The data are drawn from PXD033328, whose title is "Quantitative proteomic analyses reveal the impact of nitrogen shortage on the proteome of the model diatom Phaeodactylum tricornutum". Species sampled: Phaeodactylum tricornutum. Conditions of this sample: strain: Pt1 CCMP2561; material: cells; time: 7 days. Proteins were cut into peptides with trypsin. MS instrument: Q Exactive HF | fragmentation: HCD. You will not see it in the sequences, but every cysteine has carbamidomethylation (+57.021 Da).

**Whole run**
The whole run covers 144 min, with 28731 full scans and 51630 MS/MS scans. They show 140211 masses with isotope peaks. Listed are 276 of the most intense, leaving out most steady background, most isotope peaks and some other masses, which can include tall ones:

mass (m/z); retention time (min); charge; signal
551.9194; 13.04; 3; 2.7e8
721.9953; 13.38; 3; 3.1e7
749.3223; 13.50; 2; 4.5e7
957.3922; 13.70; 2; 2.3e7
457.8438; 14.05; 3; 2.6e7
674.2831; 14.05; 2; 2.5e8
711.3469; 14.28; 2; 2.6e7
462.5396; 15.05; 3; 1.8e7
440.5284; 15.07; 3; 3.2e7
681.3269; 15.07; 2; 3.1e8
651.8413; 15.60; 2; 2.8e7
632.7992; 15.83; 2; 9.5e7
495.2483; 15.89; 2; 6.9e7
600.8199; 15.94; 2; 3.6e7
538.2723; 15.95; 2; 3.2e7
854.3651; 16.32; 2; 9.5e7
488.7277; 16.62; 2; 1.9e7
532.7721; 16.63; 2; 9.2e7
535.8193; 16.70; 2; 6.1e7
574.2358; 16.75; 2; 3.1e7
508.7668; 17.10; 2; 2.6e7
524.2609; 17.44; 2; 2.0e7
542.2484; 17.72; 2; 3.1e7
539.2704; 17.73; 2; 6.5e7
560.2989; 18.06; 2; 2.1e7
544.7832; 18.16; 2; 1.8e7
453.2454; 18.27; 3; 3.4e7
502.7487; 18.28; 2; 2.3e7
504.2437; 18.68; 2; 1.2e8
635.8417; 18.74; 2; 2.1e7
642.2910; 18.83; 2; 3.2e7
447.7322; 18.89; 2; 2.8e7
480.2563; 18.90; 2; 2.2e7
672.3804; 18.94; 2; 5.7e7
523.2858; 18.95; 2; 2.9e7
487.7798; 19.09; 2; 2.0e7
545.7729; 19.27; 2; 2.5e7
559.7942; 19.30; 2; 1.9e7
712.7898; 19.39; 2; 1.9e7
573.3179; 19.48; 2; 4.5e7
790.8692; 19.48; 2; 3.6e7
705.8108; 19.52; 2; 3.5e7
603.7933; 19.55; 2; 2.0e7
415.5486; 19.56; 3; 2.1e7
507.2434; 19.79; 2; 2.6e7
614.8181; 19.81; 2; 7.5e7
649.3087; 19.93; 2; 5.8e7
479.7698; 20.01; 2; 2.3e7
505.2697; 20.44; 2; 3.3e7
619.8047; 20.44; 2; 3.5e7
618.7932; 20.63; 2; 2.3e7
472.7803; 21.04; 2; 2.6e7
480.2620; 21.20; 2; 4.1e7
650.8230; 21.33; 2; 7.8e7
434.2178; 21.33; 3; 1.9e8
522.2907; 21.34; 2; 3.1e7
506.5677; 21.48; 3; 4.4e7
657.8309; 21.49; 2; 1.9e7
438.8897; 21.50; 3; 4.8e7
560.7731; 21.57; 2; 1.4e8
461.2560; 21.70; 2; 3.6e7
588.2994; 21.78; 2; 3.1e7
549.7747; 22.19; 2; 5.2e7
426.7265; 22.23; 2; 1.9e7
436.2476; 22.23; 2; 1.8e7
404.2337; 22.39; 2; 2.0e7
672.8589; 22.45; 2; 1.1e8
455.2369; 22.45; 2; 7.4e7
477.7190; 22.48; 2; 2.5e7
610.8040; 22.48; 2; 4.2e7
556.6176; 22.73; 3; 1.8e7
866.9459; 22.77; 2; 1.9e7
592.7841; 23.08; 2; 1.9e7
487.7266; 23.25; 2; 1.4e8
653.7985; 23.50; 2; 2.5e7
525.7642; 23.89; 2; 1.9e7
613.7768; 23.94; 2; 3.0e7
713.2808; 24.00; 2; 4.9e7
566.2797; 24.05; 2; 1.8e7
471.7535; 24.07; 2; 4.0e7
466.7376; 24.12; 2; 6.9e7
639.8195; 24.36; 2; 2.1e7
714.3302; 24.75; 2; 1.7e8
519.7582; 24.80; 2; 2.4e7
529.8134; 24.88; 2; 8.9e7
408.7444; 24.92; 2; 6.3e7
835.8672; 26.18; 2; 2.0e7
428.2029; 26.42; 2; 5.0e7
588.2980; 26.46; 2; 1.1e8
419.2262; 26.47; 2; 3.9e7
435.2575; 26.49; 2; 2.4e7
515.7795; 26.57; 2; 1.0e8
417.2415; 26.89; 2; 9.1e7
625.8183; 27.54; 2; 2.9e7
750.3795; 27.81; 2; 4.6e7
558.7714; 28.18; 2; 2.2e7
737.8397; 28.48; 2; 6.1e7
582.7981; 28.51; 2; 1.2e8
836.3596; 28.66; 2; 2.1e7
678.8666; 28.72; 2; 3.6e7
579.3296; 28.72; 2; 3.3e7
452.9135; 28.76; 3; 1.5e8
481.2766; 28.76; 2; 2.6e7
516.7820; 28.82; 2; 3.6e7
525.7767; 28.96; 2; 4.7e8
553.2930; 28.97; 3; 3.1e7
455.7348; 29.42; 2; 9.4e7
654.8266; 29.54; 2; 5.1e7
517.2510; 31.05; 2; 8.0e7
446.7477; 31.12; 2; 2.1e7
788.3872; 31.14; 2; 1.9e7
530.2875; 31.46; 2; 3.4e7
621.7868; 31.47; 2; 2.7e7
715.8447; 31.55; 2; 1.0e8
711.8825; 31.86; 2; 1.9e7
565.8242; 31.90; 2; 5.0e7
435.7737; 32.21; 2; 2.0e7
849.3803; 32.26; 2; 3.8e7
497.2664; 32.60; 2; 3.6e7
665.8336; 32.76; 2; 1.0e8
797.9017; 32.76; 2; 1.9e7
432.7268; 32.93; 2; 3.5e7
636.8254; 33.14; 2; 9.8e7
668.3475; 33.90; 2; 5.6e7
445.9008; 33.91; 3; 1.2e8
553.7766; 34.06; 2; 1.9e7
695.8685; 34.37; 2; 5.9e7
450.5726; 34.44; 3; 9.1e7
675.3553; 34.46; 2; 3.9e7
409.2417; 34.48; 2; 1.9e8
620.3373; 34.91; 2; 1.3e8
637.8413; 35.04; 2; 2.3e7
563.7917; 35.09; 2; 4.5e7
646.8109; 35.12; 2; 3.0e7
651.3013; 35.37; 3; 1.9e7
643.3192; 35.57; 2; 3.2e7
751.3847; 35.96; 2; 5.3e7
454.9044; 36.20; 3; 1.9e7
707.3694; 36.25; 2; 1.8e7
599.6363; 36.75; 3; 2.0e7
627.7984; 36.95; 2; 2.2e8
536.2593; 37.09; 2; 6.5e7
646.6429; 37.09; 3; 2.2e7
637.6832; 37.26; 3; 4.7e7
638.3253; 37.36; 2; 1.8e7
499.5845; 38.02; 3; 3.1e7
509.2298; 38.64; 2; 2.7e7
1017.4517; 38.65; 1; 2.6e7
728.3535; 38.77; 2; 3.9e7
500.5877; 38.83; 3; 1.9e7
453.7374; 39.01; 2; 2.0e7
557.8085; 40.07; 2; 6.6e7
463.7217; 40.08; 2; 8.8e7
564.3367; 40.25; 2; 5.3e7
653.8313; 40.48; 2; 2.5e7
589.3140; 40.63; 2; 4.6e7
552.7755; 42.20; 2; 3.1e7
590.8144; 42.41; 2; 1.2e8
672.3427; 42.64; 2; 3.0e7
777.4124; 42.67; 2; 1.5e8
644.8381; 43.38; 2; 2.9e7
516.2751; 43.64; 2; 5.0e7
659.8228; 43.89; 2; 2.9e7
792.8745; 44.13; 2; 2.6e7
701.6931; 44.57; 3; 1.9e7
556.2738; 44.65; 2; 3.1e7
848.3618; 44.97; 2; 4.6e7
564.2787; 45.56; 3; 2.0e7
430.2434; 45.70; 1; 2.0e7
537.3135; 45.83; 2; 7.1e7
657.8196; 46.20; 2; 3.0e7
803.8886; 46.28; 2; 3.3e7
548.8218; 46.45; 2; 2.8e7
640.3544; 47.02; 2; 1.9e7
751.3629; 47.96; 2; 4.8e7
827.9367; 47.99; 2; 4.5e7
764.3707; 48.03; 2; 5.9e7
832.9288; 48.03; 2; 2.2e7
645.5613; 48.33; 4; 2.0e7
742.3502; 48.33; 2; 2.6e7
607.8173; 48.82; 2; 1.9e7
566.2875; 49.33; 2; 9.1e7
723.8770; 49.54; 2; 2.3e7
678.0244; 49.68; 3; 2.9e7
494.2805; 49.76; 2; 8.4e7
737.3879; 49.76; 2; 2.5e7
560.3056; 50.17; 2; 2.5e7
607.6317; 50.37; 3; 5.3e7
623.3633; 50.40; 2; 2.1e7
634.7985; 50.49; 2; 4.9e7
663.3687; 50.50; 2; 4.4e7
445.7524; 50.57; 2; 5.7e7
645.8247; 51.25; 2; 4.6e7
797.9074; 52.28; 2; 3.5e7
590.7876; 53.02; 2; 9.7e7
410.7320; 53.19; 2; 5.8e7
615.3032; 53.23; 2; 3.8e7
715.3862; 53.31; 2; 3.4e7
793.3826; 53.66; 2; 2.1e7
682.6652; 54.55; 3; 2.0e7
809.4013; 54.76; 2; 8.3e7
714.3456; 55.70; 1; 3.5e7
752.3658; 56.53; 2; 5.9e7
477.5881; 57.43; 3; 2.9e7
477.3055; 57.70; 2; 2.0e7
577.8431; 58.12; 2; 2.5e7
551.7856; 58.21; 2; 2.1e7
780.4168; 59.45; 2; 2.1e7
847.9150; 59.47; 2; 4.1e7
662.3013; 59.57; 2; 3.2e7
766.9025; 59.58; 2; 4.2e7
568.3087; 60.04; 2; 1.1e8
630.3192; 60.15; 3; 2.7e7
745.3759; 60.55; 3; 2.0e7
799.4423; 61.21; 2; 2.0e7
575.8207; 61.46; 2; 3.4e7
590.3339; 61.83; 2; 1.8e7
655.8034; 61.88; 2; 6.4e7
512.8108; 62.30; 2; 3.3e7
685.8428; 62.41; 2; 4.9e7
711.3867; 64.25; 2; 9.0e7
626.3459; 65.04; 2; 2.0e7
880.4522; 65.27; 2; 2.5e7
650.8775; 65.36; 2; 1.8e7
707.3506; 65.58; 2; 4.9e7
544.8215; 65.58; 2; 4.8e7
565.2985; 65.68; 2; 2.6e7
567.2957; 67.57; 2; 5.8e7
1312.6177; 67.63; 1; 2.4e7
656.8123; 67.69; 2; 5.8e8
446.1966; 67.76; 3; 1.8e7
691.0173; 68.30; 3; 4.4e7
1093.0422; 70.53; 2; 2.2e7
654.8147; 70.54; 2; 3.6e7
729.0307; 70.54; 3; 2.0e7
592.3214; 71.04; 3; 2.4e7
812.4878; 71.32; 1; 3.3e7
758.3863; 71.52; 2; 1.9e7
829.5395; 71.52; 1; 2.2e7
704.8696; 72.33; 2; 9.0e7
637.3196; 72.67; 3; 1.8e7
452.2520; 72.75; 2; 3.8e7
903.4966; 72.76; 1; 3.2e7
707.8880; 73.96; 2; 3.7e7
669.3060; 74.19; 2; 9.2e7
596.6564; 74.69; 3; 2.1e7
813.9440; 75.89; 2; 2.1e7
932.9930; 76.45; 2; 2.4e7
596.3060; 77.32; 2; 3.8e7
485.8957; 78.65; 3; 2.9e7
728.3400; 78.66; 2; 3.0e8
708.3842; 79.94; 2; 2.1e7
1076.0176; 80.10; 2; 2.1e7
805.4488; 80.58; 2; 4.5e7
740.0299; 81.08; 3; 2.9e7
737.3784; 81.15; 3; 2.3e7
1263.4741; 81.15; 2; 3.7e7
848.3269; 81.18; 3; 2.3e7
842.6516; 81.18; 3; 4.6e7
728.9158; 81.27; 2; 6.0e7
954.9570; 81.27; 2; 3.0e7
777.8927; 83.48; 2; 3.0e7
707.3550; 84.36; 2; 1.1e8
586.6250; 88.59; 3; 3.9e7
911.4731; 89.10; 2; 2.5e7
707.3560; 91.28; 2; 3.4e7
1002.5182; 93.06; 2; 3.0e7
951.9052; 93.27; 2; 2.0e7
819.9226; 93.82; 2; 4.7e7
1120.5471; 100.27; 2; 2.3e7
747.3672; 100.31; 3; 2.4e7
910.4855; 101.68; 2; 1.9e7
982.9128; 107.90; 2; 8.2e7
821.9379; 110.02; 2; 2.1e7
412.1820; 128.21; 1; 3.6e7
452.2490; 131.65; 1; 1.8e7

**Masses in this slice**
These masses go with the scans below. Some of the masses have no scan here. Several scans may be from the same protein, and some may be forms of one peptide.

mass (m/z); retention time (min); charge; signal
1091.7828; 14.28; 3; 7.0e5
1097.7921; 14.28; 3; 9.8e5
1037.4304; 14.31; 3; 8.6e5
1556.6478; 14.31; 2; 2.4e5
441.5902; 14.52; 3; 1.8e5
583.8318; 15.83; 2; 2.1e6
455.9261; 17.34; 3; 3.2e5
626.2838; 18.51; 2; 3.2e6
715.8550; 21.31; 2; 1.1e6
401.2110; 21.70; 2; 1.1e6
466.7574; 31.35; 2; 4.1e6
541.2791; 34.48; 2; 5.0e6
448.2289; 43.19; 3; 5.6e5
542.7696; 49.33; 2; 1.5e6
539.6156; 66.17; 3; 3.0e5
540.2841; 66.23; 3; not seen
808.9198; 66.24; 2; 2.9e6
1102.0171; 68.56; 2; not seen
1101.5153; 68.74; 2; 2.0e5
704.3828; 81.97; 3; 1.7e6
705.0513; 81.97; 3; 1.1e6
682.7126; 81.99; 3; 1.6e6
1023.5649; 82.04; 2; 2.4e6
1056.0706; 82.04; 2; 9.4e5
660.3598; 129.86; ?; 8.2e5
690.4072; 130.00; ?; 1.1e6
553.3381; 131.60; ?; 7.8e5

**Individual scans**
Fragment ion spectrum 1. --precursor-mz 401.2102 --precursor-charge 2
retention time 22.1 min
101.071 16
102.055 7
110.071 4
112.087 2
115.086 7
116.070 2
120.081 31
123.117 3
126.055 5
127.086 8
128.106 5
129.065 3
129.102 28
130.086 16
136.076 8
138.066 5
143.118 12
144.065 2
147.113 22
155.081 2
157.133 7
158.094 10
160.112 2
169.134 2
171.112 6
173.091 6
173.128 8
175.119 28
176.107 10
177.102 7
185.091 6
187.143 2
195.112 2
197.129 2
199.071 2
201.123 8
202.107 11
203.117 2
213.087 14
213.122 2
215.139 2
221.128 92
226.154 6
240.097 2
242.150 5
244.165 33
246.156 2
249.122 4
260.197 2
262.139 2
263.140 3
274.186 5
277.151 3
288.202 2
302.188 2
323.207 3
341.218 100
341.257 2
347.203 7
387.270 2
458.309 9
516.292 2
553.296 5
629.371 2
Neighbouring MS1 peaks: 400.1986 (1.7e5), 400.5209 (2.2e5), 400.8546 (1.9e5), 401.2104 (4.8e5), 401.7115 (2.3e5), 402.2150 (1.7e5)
Fragment annotation: y3 at 341.218 | a2 at 221.128 | y2 at 244.165 | Imm-F at 120.081 | y1-H2O at 129.102 | y1 at 147.113 | y1-NH3 at 130.086 | PD internal at 213.087 | y2-H2O at 226.154 | PD-CO internal at 185.091 | y5 at 553.296 | b2 at 249.122 | y3-H2O at 323.207 | y5++ at 277.151 | PP internal at 195.112
Shortlist:
1. TFPDPPK (confidence 90%)
From: SAP domain-containing protein (PHATRDRAFT_43037, B7FQE7)

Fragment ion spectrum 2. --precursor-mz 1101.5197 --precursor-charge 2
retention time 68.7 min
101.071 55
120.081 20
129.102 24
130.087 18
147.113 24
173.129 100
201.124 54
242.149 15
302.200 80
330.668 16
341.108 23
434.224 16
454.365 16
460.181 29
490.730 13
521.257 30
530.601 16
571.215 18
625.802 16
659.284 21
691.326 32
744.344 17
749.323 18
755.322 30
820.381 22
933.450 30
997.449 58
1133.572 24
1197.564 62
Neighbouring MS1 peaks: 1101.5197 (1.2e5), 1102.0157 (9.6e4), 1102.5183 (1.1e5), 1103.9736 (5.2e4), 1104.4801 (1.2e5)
Fragment annotation: a2 at 173.129 | y11 at 1197.564 | y9 at 997.449 | Imm-Q at 101.071 | b2 at 201.124 | y7-CH4SO at 691.326 | y9-CH4SO at 933.450 | y7 at 755.322 | y5 at 521.257 | y1-H2O at 129.102 | y11-CH4SO at 1133.572 | y1 at 147.113 | Imm-F at 120.081 | y1-NH3 at 130.087 | y4 at 434.224 | LQ internal at 242.149
Shortlist:
1. SLQN(deam)GGFTAQSILESM(ox)SSAEK (confidence 60%)
2. SLQNGGFTAQSILESM(ox)SSAEK as its M+1 isotope (confidence 25%)
3. none of these (confidence 15%)
From: SAP domain-containing protein (PHATRDRAFT_43037, B7FQE7)

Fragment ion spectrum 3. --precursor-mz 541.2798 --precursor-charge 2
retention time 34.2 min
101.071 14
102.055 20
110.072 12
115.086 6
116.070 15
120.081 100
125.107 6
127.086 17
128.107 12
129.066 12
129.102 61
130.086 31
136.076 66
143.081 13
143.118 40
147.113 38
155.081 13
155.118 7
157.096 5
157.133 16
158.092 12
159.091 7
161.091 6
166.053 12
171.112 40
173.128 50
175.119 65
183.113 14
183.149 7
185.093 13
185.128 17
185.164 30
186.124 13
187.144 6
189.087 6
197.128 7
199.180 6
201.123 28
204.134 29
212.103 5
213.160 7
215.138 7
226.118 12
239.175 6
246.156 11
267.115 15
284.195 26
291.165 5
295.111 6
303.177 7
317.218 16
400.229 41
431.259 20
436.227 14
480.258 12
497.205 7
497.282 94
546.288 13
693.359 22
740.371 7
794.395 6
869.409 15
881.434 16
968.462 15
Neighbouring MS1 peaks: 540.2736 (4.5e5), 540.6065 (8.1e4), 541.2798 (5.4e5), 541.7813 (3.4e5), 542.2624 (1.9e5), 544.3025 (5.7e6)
Fragment annotation: Imm-F at 120.081 | y1-H2O at 129.102 | a2 at 173.128 | y1 at 147.113 | y1-NH3 at 130.086 | y2 at 204.134 | b2 at 201.123 | y6 at 693.359 | y4 at 431.259 | y8 at 881.434 | y3 at 317.218 | y9 at 968.462 | b2-H2O at 183.113 | y5 at 546.288 | y2-H2O at 186.124 | y7 at 794.395
Shortlist:
1. LSSTFDNLGK (confidence 99%)
From: SAP domain-containing protein (PHATRDRAFT_43037, B7FQE7)
Apparently also in the isolation window: VALVYGQM(ox)NEPPGAR (3+, m/z 539.94): b2 at 171.112 | y1 at 175.119 | y2 at 246.156 | b3 at 284.195 | y3 at 303.177 | y4 at 400.229 | y5 at 497.282 | y7 at 740.371

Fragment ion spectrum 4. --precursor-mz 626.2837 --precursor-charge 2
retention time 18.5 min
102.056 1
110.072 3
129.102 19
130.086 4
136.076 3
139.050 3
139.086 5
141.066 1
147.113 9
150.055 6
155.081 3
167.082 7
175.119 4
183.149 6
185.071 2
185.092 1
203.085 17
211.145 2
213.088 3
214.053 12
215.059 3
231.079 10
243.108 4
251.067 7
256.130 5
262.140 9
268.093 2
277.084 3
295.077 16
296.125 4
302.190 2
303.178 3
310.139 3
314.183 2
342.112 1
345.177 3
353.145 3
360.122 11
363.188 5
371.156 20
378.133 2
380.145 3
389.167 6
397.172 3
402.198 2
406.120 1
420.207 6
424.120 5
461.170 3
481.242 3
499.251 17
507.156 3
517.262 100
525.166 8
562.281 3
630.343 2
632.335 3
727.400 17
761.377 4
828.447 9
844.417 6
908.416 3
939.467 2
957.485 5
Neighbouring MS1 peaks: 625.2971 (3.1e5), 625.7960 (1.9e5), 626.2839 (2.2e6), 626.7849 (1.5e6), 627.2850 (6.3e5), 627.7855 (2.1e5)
Fragment annotation: y5 at 517.262 | PGTD internal at 371.156 | y1-H2O at 129.102 | y7 at 727.400 | y5-H2O at 499.251 | b2 at 295.077 | b3-CH4SO at 360.122 | b2-CH4SO at 231.079 | y8 at 828.447 | y1 at 147.113 | y2 at 262.140 | b4 at 525.166 | PI-CO internal at 183.149 | y4 at 420.207 | b3 at 424.120 | PGT internal at 256.130 | y3 at 363.188 | y9 at 957.485 | y1-NH3 at 130.086 | PG internal at 155.081 | y3-H2O at 345.177 | b4-CH4SO at 461.170 | M(ox)E internal at 277.084 | b4-H2O at 507.156 | PI internal at 211.145 | M(ox)ET internal at 378.133 | y6 at 630.343 | y4-H2O at 402.198 | y9-H2O at 939.467 | Imm-E at 102.056
Shortlist:
1. M(ox)M(ox)ETPIPGTDK (confidence 99%)
From: SAP domain-containing protein (PHATRDRAFT_43037, B7FQE7)

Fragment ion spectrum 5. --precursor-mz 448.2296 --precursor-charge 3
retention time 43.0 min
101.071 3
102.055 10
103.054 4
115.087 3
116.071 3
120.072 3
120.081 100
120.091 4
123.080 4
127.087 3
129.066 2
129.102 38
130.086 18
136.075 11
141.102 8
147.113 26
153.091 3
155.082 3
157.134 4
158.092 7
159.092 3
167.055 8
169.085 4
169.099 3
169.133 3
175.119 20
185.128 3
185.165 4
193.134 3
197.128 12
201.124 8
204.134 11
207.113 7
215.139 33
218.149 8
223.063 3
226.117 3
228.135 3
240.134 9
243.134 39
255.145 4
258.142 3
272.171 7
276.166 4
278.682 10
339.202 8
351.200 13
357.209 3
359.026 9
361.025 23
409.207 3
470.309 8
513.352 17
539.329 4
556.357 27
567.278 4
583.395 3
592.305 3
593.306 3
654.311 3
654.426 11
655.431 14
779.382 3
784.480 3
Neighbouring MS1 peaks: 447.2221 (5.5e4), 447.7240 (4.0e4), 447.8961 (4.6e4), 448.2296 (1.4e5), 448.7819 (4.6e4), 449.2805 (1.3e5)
Fragment annotation: Imm-F at 120.081 | y1-H2O at 129.102 | y1 at 147.113 | y1-NH3 at 130.086 | y3 at 351.200 | y2 at 204.134 | a1 at 102.055 | b2-H2O at 240.134 | b3-H2O at 339.202 | y5 at 567.278 | b3 at 357.209 | b2 at 258.142 | y6 at 654.311
Shortlist:
1. EKVPSFSTDFGK as its M+1 isotope (confidence 99%)
From: SAP domain-containing protein (PHATRDRAFT_43037, B7FQE7)

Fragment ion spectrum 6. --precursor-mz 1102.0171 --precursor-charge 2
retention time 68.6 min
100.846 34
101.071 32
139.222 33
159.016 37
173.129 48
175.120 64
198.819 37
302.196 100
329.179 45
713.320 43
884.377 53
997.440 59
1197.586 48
Fragment annotation: y9 at 997.440 | y8 at 884.377 | a2 at 173.129 | y11 at 1197.586 | b3 at 329.179 | Imm-Q at 101.071
Shortlist:
1. SLQN(deam)GGFTAQSILESM(ox)SSAEK as its M+1 isotope (confidence 55%)
2. none of these (confidence 45%)
From: SAP domain-containing protein (PHATRDRAFT_43037, B7FQE7), if the peptide is right

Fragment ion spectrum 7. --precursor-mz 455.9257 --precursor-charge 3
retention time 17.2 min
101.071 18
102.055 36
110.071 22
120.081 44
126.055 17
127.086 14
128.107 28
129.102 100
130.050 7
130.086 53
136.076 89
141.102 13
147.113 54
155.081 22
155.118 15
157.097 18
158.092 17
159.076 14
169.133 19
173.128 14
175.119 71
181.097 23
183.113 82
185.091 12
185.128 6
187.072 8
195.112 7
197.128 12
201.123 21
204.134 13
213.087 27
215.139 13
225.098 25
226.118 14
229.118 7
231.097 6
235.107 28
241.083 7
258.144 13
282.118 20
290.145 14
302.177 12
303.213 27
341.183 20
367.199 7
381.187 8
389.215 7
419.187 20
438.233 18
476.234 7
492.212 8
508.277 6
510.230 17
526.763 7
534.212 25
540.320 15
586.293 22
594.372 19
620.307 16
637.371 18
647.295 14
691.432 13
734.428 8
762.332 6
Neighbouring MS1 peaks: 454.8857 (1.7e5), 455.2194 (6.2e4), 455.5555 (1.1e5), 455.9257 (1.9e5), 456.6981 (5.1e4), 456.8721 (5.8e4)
Fragment annotation: y1 at 175.119 | b2-H2O at 155.081 | b4 at 341.183 | b5 at 438.233 | y5 at 637.371 | y1-NH3 at 158.092 | y4 at 540.320 | b3-H2O at 226.118 | y6 at 734.428
Shortlist:
1. ATAPPPPPPPPK(carb)R (confidence 40%)
2. none of these (confidence 60%)
From: SAP domain-containing protein (PHATRDRAFT_43037, B7FQE7), if the peptide is right

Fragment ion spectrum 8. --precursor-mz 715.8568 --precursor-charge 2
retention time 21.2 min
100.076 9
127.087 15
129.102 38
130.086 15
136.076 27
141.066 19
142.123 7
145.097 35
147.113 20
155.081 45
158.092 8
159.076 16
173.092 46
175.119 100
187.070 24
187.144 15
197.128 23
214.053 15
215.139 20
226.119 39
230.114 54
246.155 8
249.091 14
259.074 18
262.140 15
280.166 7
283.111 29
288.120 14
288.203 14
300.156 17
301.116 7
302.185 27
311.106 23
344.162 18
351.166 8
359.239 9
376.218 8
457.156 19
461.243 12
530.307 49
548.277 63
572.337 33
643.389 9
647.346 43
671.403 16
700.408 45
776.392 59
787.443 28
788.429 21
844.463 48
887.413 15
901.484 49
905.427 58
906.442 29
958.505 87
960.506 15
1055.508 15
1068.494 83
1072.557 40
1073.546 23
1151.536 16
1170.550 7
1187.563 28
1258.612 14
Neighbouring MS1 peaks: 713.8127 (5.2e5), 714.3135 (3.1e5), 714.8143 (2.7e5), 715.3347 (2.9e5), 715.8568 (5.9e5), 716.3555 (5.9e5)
Fragment annotation: y1 at 175.119 | y11 at 958.505 | y5 at 530.307 | y10 at 901.484 | y9 at 844.463 | b2 at 173.092 | y7 at 700.408 | b2-H2O at 155.081 | y12 at 1072.557 | b3-H2O at 226.119 | a2 at 145.097 | y8 at 787.443 | AD internal at 187.070 | AD-CO internal at 159.076 | y14 at 1258.612 | y2 at 288.203 | TAD internal at 288.120 | y6 at 643.389 | y3 at 359.239 | y1-NH3 at 158.092 | ADN internal at 301.116 | y13-NH3 at 1170.550
Shortlist:
1. ATADNGGGSGLGNAIR (confidence 99%)
From: SAP domain-containing protein (PHATRDRAFT_43037, B7FQE7)

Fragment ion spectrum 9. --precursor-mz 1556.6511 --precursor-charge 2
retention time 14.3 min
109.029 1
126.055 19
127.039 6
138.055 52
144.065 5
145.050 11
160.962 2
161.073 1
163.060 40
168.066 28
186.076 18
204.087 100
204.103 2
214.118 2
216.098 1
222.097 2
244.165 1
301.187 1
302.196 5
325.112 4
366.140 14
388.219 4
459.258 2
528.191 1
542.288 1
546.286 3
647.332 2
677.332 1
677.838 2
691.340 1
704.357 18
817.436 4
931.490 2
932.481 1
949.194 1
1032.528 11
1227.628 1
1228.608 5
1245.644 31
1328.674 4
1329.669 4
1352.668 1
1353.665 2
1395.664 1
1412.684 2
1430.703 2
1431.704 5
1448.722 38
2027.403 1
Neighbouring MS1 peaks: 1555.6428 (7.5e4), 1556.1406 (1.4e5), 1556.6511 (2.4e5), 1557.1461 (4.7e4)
Fragment annotation: HexNAc oxonium at 204.087 | HexNAc fragment oxonium at 138.055 | Y1 at 1448.722 | Y0 at 1245.644 | HexNAc-2H2O oxonium at 168.066 | HexNAc-H2O oxonium at 186.076 | y8 at 704.357 | HexHexNAc oxonium at 366.140 | y11 at 1032.528 | HexNAc fragment oxonium at 144.065 | y9 at 817.436 | y4 at 388.219 | y6 at 546.286 | b2 at 214.118 | y7 at 647.332 | y10 at 931.490 | y5 at 459.258 | Hex2HexNAc oxonium at 528.191 | b5 at 542.288 | y2 at 244.165 | y3 at 301.187 | TN internal at 216.098
Shortlist:
1. N(HexNAc2Hex9)VTNIGTSASGPK as its M+2 isotope (confidence 90%)
From: SAP domain-containing protein (PHATRDRAFT_43037, B7FQE7)

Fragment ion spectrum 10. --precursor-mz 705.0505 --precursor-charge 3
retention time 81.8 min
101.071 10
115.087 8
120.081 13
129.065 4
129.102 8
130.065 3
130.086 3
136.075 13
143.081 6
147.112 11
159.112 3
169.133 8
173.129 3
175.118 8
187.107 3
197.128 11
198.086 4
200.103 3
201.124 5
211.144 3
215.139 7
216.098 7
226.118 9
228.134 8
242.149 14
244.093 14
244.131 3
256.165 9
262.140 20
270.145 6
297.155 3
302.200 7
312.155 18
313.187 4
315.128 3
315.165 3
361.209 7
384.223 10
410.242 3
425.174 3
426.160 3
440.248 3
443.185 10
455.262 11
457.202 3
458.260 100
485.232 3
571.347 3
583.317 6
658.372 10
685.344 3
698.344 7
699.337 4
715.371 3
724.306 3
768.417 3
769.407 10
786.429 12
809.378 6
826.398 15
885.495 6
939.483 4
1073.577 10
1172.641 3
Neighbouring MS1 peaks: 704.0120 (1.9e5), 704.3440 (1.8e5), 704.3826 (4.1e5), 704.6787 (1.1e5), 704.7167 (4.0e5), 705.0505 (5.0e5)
Fragment annotation: y4 at 458.260 | y2 at 262.140 | PVD internal at 312.155 | b9 at 826.398 | LQ internal at 242.149 | DQ internal at 244.093 | y7 at 786.429 | y1 at 147.112 | b5 at 455.262 | PV internal at 197.128 | Imm-Q at 101.071 | y7-NH3 at 769.407 | y6 at 658.372 | y10 at 1073.577 | b4 at 384.223 | b3 at 256.165 | a2 at 115.087 | y1-H2O at 129.102 | VQ internal at 228.134 | PV-CO internal at 169.133 | QS internal at 216.098 | b8 at 698.344 | y3 at 361.209 | b2 at 143.081 | b7 at 583.317 | y8 at 885.495 | b9-NH3 at 809.378 | VT internal at 201.124 | b10 at 939.483 | QS-H2O internal at 198.086 | ALQ internal at 313.187 | AG internal at 129.065 | VT-CO internal at 173.129 | IP internal at 211.144 | y7-H2O at 768.417 | SVQ-H2O internal at 297.155 | SV-CO internal at 159.112 | QA internal at 200.103 | ADQ internal at 315.128 | y1-NH3 at 130.086 | SVQ internal at 315.165 | y4-H2O at 440.248 | y5 at 571.347 | SV internal at 187.107 | y2-H2O at 244.131 | y11 at 1172.641
Shortlist:
1. AALQAGADQIVTSVQSIPVDK as its M+2 isotope (confidence 99%)
From: SAP domain-containing protein (PHATRDRAFT_43037, B7FQE7)

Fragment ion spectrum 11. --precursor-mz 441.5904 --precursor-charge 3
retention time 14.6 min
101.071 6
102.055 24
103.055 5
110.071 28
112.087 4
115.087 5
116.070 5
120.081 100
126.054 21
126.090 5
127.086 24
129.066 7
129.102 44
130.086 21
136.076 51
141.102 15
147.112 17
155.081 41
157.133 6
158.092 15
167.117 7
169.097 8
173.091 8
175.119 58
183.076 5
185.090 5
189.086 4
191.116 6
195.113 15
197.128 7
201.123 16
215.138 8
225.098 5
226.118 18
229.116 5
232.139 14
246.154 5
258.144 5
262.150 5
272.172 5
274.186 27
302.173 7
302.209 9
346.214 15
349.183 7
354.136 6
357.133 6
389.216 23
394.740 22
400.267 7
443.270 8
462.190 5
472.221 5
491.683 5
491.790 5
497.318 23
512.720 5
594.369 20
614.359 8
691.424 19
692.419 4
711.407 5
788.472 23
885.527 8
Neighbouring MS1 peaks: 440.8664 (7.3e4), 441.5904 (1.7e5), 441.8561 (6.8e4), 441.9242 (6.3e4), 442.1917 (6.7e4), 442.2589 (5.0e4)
Fragment annotation: y1 at 175.119 | b2-H2O at 155.081 | y4 at 497.318 | PPPP internal at 389.216 | y7 at 788.472 | y7++ at 394.740 | y5 at 594.369 | y6 at 691.424 | b3-H2O at 226.118 | y1-NH3 at 158.092 | y6++ at 346.214 | b2 at 173.091 | y8 at 885.527 | y8++ at 443.270 | y3 at 400.267 | y9++ at 491.790 | Imm-R-NH3 at 112.087
Shortlist:
1. ATAPPPPPPPPKR (confidence 99%)
From: SAP domain-containing protein (PHATRDRAFT_43037, B7FQE7)

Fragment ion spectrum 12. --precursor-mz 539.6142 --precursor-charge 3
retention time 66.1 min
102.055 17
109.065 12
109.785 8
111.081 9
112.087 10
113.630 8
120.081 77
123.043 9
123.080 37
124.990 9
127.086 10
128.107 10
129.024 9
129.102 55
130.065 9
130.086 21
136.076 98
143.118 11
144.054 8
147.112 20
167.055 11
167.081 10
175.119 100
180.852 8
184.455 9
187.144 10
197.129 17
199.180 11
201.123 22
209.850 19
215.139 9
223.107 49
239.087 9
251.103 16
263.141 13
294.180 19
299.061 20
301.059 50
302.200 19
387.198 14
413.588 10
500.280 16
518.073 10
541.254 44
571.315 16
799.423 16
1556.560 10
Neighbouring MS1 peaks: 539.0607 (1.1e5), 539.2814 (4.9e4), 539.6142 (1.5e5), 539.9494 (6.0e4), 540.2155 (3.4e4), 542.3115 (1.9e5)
Fragment annotation: y1 at 175.119 | Imm-Y at 136.076 | a2 at 223.107 | y4 at 500.280 | y5 at 571.315 | y7 at 799.423 | b2 at 251.103 | y3 at 387.198 | Imm-R-NH3 at 112.087
Shortlist:
1. SYLAPNTADLALPDR (confidence 90%)
From: SAP domain-containing protein (PHATRDRAFT_43037, B7FQE7)

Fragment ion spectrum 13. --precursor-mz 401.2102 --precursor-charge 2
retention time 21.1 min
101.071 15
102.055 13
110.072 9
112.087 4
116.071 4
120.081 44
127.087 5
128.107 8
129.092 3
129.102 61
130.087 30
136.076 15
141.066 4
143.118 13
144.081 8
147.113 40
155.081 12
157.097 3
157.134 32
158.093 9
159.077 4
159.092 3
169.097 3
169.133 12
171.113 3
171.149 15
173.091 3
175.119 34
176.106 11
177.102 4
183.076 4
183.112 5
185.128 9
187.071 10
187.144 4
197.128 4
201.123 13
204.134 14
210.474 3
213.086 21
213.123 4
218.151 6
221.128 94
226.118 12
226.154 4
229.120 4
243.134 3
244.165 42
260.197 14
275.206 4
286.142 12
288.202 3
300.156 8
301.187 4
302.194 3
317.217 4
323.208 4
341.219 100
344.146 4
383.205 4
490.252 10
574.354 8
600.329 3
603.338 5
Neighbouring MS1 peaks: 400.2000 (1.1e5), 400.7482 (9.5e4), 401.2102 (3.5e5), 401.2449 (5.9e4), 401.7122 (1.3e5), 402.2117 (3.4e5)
Same precursor as scan 1. The peaks in common include that scan's y1, y2 and y3.
Fragment annotation: y3 at 341.219 | a2 at 221.128 | y1-H2O at 129.102 | Imm-F at 120.081 | y2 at 244.165 | y1 at 147.113 | y1-NH3 at 130.087 | PD internal at 213.086 | y3-H2O at 323.208 | y2-H2O at 226.154
Shortlist:
1. TFPDPPK (confidence 75%)
2. none of these (confidence 25%)
From: SAP domain-containing protein (PHATRDRAFT_43037, B7FQE7), if the peptide is right

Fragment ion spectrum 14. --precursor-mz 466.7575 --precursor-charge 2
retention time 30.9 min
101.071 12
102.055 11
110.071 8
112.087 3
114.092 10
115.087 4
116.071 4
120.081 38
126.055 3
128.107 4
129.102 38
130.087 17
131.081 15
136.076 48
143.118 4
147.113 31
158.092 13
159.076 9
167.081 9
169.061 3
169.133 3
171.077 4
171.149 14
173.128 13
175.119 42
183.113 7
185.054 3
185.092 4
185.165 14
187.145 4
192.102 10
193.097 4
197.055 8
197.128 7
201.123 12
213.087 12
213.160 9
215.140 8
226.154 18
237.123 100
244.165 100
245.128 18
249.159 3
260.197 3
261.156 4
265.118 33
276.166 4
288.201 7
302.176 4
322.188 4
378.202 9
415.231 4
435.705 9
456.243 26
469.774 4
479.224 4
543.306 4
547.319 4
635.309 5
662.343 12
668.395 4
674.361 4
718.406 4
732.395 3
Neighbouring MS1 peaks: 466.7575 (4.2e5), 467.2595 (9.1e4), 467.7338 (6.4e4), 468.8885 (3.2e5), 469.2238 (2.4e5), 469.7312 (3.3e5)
Fragment annotation: a2 at 237.123 | y2 at 244.165 | Imm-Y at 136.076 | y1-H2O at 129.102 | b2 at 265.118 | y1 at 147.113 | y4 at 456.243 | y2-H2O at 226.154 | y1-NH3 at 130.087 | LV-CO internal at 185.165 | PD internal at 213.087 | LV internal at 213.160 | b3 at 378.202 | VP internal at 197.128 | PD-CO internal at 185.092 | y6 at 668.395 | VP-CO internal at 169.133
Shortlist:
1. TYLVPDPK (confidence 98%)
From: SAP domain-containing protein (PHATRDRAFT_43037, B7FQE7)

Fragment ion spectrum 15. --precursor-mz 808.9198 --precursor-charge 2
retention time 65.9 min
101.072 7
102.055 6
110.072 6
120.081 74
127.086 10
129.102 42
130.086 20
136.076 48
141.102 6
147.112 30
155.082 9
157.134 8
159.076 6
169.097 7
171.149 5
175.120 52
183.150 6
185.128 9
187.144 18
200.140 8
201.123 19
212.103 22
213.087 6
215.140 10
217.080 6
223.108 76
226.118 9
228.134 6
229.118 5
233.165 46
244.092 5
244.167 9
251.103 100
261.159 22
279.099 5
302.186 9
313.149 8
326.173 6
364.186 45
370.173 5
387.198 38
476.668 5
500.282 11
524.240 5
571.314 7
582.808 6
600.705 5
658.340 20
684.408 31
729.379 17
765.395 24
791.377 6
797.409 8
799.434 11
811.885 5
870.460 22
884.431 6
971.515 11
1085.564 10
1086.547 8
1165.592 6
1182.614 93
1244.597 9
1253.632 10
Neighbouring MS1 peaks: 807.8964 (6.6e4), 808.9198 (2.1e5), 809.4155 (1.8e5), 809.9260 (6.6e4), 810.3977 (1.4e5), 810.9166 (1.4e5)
The same neutral mass as scan 12, at another charge and at about the same time. Recurring here: scan 12's b2, y1, y3, y4, y5 and y7.
Fragment annotation: b2 at 251.103 | y11 at 1182.614 | a2 at 223.108 | y1 at 175.120 | Imm-Y at 136.076 | b3 at 364.186 | y3 at 387.198 | y6 at 684.408 | y14++ at 765.395 | y8 at 870.460 | PN internal at 212.103 | DL-CO internal at 201.123 | y9 at 971.515 | y7 at 799.434 | y4 at 500.282 | y12 at 1253.632 | y10 at 1085.564 | LA internal at 185.128 | LA-CO internal at 157.134 | PNT internal at 313.149 | y5 at 571.314 | AP internal at 169.097 | y11-H2O++ at 582.808 | AP-CO internal at 141.102 | y11-NH3 at 1165.592 | LPD internal at 326.173 | PD internal at 213.087 | y3-NH3 at 370.173 | DL internal at 229.118
Shortlist:
1. SYLAPNTADLALPDR (confidence 99%)
From: SAP domain-containing protein (PHATRDRAFT_43037, B7FQE7)

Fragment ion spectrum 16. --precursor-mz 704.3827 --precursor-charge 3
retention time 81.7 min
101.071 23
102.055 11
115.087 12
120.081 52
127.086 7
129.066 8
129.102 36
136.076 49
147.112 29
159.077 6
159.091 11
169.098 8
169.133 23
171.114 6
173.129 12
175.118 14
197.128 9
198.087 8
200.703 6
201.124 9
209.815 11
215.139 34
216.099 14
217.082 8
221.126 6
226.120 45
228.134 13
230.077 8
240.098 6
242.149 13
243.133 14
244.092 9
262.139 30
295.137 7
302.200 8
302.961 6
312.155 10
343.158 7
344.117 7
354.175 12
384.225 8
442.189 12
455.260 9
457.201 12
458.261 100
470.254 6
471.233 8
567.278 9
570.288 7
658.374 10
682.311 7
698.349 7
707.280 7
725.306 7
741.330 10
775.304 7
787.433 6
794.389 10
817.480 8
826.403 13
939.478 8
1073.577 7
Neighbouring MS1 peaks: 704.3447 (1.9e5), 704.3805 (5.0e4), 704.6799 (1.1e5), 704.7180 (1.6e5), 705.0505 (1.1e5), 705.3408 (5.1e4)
Fragment annotation: y4 at 458.261 | y1-H2O at 129.102 | y2 at 262.139 | y1 at 147.112 | Imm-Q at 101.071 | b9 at 826.403 | a2 at 115.087 | PVD internal at 312.155 | y6 at 658.374 | GAD internal at 244.092 | b5 at 455.260 | b4 at 384.225 | b10 at 939.478 | y10 at 1073.577 | b8 at 698.349
Shortlist:
1. AALQAGADQIVTSVQSIPVDK (confidence 99%)
From: SAP domain-containing protein (PHATRDRAFT_43037, B7FQE7)

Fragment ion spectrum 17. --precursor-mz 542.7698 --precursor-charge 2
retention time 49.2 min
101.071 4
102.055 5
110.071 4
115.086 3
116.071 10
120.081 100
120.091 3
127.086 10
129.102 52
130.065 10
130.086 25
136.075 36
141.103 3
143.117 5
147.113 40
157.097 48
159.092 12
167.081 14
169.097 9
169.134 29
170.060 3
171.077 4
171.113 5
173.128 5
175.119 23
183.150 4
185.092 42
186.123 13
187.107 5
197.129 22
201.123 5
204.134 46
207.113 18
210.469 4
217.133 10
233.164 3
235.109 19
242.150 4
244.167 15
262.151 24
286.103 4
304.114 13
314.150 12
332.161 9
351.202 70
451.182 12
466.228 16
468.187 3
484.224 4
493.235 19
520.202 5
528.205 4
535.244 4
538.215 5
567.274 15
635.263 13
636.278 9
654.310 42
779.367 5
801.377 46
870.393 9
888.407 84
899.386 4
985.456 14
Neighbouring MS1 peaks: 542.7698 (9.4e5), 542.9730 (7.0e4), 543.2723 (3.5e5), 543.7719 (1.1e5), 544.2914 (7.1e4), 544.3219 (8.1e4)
Fragment annotation: Imm-F at 120.081 | y8 at 888.407 | y3 at 351.202 | y1-H2O at 129.102 | PS-CO internal at 157.097 | y2 at 204.134 | y7 at 801.377 | PS internal at 185.092 | y6 at 654.310 | y1 at 147.113 | a2 at 169.134 | y1-NH3 at 130.086 | b2 at 197.129 | y9++ at 493.235 | SF internal at 235.109 | SF-CO internal at 207.113 | y4 at 466.228 | y5 at 567.274 | PS-H2O internal at 167.081 | y9 at 985.456 | PSFSTD internal at 635.263 | y2-H2O at 186.123 | STD internal at 304.114 | FSTD internal at 451.182 | PSF-H2O internal at 314.150 | y8-H2O at 870.393 | PSF internal at 332.161 | y2-NH3 at 187.107 | STD-H2O internal at 286.103 | y9-H2O++ at 484.224
Shortlist:
1. VPSFSTDFGK (confidence 99%)
From: SAP domain-containing protein (PHATRDRAFT_43037, B7FQE7)

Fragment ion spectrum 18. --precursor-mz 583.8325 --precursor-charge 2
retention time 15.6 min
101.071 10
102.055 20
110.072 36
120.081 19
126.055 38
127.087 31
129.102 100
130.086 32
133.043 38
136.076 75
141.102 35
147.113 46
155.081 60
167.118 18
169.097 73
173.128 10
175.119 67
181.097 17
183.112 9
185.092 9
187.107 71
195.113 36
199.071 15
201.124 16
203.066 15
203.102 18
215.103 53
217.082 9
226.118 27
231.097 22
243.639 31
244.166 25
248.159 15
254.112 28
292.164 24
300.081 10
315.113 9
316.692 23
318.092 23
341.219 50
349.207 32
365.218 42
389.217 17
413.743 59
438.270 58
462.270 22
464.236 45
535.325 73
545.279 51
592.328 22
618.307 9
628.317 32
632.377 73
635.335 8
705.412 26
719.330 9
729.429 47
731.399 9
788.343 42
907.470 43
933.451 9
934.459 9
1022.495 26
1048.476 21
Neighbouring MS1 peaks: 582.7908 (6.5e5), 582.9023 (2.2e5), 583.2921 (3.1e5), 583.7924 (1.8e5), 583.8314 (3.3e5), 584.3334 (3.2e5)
Against scan 11, this peptide measures about 156.10 Da lighter. Moved by the same mass: that scan's y3 to 244.166 (y2 here), y4 to 341.219 (y3 here), y5 to 438.270 (y4 here), y6 to 535.325 (y5 here), y7 to 632.377 (y6 here).
Fragment annotation: y1-H2O at 129.102 | y6 at 632.377 | y5 at 535.325 | b2-H2O at 155.081 | y8++ at 413.743 | y4 at 438.270 | y3 at 341.219 | y7 at 729.429 | y1 at 147.113 | y7++ at 365.218 | y1-NH3 at 130.086 | b3-H2O at 226.118 | y2 at 244.166 | PPP internal at 292.164 | y6++ at 316.692 | y9++ at 462.270 | PPPP internal at 389.217
Shortlist:
1. ATAPPPPPPPPK (confidence 99%)
From: SAP domain-containing protein (PHATRDRAFT_43037, B7FQE7)

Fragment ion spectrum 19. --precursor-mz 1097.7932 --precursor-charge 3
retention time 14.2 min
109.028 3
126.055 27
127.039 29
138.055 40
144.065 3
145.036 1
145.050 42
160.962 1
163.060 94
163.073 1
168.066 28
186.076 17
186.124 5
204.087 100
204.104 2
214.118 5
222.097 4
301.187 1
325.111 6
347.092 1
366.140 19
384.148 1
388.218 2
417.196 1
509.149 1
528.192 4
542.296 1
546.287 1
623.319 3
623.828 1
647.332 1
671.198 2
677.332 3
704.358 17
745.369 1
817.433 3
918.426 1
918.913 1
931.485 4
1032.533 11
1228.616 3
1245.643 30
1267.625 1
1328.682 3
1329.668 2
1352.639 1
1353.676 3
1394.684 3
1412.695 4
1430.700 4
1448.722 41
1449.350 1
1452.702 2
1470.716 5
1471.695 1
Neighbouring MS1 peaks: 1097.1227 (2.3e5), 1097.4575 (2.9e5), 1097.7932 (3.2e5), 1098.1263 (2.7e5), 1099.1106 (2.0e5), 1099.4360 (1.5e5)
Fragment annotation: HexNAc oxonium at 204.087 | Y1 at 1448.722 | HexNAc fragment oxonium at 138.055 | Y0 at 1245.643 | HexNAc-2H2O oxonium at 168.066 | HexHexNAc oxonium at 366.140 | y8 at 704.358 | HexNAc-H2O oxonium at 186.076 | y11 at 1032.533 | b2 at 214.118 | a2 at 186.124 | Hex2HexNAc oxonium at 528.192 | y10 at 931.485 | y9 at 817.433 | HexNAc fragment oxonium at 144.065 | Y0++ at 623.319 | y4 at 388.218 | y6 at 546.287 | y7 at 647.332 | y3 at 301.187 | b5 at 542.296
Shortlist:
1. NVTNIGTSASGPK plus an N-glycan near 2044 Da; its composition is open, taking the precursor as the M+2 isotope peak (confidence 90%)
From: SAP domain-containing protein (PHATRDRAFT_43037, B7FQE7)

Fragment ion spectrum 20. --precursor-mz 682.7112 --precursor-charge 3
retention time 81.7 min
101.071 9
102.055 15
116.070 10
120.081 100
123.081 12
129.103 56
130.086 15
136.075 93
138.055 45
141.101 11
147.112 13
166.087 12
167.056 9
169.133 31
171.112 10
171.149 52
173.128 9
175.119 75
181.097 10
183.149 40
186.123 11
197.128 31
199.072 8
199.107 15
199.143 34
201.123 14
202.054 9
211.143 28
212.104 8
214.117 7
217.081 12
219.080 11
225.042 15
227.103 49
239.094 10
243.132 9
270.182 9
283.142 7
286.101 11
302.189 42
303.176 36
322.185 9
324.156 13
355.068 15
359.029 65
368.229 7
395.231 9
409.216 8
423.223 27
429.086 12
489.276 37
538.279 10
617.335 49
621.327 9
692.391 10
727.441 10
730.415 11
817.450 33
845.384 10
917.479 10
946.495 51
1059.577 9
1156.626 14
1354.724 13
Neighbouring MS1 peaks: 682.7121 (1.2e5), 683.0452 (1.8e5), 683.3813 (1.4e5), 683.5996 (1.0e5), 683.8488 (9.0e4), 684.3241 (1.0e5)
Fragment annotation: y1 at 175.119 | a2 at 171.149 | y8 at 946.495 | y5 at 617.335 | y4 at 489.276 | b2 at 199.143 | y7 at 817.450 | PEPV internal at 423.223 | Imm-E at 102.055 | y10 at 1156.626 | PEP internal at 324.156 | y12 at 1354.724 | y6 at 730.415 | b7 at 692.391 | y9 at 1059.577 | b3 at 270.182 | Imm-Q at 101.071
Shortlist:
1. VVAPEPVPTPLESLQSQVR (confidence 99%)
From: SAP domain-containing protein (PHATRDRAFT_43037, B7FQE7)

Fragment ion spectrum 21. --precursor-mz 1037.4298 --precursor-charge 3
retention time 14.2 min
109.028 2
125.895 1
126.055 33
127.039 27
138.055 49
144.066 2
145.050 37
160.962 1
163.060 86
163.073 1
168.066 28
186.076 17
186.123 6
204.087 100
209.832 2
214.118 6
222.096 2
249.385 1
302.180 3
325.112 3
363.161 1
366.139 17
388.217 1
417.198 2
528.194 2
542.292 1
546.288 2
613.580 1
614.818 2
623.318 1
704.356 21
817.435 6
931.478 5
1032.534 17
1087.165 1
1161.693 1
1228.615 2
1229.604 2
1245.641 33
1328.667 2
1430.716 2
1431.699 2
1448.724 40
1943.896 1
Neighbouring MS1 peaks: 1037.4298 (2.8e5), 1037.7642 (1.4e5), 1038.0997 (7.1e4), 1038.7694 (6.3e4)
Fragment annotation: HexNAc oxonium at 204.087 | HexNAc fragment oxonium at 138.055 | Y1 at 1448.724 | Y0 at 1245.641 | HexNAc-2H2O oxonium at 168.066 | y8 at 704.356 | y11 at 1032.534 | HexNAc-H2O oxonium at 186.076 | HexHexNAc oxonium at 366.139 | a2 at 186.123 | b2 at 214.118 | y9 at 817.435 | y10 at 931.478 | Hex2HexNAc oxonium at 528.194 | y6 at 546.288 | HexNAc fragment oxonium at 144.066 | Y0++ at 623.318 | b5 at 542.292 | y4 at 388.217
Shortlist:
1. N(HexNAc2Hex9)VTNIGTSASGPK (confidence 90%)
From: SAP domain-containing protein (PHATRDRAFT_43037, B7FQE7)

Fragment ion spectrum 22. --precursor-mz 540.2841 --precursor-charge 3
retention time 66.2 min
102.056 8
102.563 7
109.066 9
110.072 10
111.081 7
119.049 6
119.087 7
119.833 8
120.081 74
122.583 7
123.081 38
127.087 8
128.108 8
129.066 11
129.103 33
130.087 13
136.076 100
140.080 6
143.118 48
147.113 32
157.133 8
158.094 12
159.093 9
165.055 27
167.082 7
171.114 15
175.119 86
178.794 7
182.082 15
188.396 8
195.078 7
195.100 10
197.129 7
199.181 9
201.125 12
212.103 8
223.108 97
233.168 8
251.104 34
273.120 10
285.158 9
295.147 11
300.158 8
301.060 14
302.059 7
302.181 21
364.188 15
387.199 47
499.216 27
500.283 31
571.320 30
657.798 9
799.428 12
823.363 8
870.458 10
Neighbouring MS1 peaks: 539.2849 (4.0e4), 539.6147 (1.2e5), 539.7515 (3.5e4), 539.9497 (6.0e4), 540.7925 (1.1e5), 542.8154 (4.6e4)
Fragment annotation: Imm-Y at 136.076 | a2 at 223.108 | y1 at 175.119 | y3 at 387.199 | b2 at 251.104 | y4 at 500.283 | y5 at 571.320 | PNTAD internal at 499.216 | b3 at 364.188 | y1-NH3 at 158.094 | y7 at 799.428 | y2-NH3 at 273.120 | y8 at 870.458 | ADL internal at 300.158 | PN internal at 212.103
Shortlist:
1. SYLAPNTADLALPDR as its M+2 isotope (confidence 99%)
From: SAP domain-containing protein (PHATRDRAFT_43037, B7FQE7)

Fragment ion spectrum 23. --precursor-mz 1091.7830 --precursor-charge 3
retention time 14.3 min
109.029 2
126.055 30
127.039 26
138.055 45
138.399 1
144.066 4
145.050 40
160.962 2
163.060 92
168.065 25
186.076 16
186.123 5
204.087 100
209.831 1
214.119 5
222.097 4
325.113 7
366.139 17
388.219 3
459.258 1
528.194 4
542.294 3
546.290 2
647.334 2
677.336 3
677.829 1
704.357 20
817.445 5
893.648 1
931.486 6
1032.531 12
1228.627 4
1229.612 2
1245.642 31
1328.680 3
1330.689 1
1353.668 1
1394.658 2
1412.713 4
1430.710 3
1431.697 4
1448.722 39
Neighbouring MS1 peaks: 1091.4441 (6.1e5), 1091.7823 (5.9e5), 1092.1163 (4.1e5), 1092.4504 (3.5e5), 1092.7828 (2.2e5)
Fragment annotation: HexNAc oxonium at 204.087 | HexNAc fragment oxonium at 138.055 | Y1 at 1448.722 | Y0 at 1245.642 | HexNAc-2H2O oxonium at 168.065 | y8 at 704.357 | HexHexNAc oxonium at 366.139 | HexNAc-H2O oxonium at 186.076 | y11 at 1032.531 | y10 at 931.486 | b2 at 214.119 | a2 at 186.123 | y9 at 817.445 | HexNAc fragment oxonium at 144.066 | Hex2HexNAc oxonium at 528.194 | y4 at 388.219 | b5 at 542.294 | y6 at 546.290 | y7 at 647.334 | y5 at 459.258
Shortlist:
1. N(HexNAc2Hex10)VTNIGTSASGPK as its M+1 isotope (confidence 90%)
From: SAP domain-containing protein (PHATRDRAFT_43037, B7FQE7)

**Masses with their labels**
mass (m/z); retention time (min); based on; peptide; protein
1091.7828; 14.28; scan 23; N(HexNAc2Hex10)VTNIGTSASGPK as its M+1 isotope; SAP domain-containing protein (B7FQE7)
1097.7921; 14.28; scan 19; NVTNIGTSASGPK with an N-glycan of about 2044 Da, composition not settled, taking the precursor as the M+2 isotope peak; SAP domain-containing protein (B7FQE7)
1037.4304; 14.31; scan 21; N(HexNAc2Hex9)VTNIGTSASGPK; SAP domain-containing protein (B7FQE7)
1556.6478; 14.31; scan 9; N(HexNAc2Hex9)VTNIGTSASGPK as its M+2 isotope; SAP domain-containing protein (B7FQE7)
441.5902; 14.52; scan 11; ATAPPPPPPPPKR; SAP domain-containing protein (B7FQE7)
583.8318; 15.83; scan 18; ATAPPPPPPPPK; SAP domain-containing protein (B7FQE7)
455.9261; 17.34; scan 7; ATAPPPPPPPPK(carb)R (only a guess); SAP domain-containing protein (B7FQE7), if the peptide is right
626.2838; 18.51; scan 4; M(ox)M(ox)ETPIPGTDK; SAP domain-containing protein (B7FQE7)
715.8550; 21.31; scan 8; ATADNGGGSGLGNAIR; SAP domain-containing protein (B7FQE7)
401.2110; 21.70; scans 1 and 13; TFPDPPK; SAP domain-containing protein (B7FQE7)
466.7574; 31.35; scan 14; TYLVPDPK; SAP domain-containing protein (B7FQE7)
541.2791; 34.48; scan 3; LSSTFDNLGK; SAP domain-containing protein (B7FQE7)
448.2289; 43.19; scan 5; EKVPSFSTDFGK as its M+1 isotope; SAP domain-containing protein (B7FQE7)
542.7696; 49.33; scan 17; VPSFSTDFGK; SAP domain-containing protein (B7FQE7)
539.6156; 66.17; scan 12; SYLAPNTADLALPDR; SAP domain-containing protein (B7FQE7)
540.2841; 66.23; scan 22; SYLAPNTADLALPDR as its M+2 isotope; SAP domain-containing protein (B7FQE7)
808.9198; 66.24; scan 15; SYLAPNTADLALPDR; SAP domain-containing protein (B7FQE7)
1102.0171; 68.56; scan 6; SLQN(deam)GGFTAQSILESM(ox)SSAEK as its M+1 isotope (uncertain); SAP domain-containing protein (B7FQE7), if the peptide is right
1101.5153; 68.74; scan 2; SLQN(deam)GGFTAQSILESM(ox)SSAEK (uncertain); SAP domain-containing protein (B7FQE7)
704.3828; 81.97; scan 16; AALQAGADQIVTSVQSIPVDK; SAP domain-containing protein (B7FQE7)
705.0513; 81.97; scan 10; AALQAGADQIVTSVQSIPVDK as its M+2 isotope; SAP domain-containing protein (B7FQE7)
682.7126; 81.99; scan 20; VVAPEPVPTPLESLQSQVR; SAP domain-containing protein (B7FQE7)
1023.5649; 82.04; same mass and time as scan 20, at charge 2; VVAPEPVPTPLESLQSQVR; SAP domain-containing protein (B7FQE7)
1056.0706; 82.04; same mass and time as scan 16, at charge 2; AALQAGADQIVTSVQSIPVDK; SAP domain-containing protein (B7FQE7)
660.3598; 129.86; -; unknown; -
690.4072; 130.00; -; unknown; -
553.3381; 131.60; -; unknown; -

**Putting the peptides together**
- Scans 1, 2, 3, 4, 5, 8, 9, 10, 11, 12, 14, 15, 16, 17, 18, 19, 20, 21, 22 and 23: 14 peptides of SAP domain-containing protein (PHATRDRAFT_43037, B7FQE7). These scans cover residues 48-63, 65-75, 138-173, 229-248, 363-370, 451-463, 472-490, 644-655 and 689-719 of its 1122 residues. Scans 6, 7 and 13 may belong here too.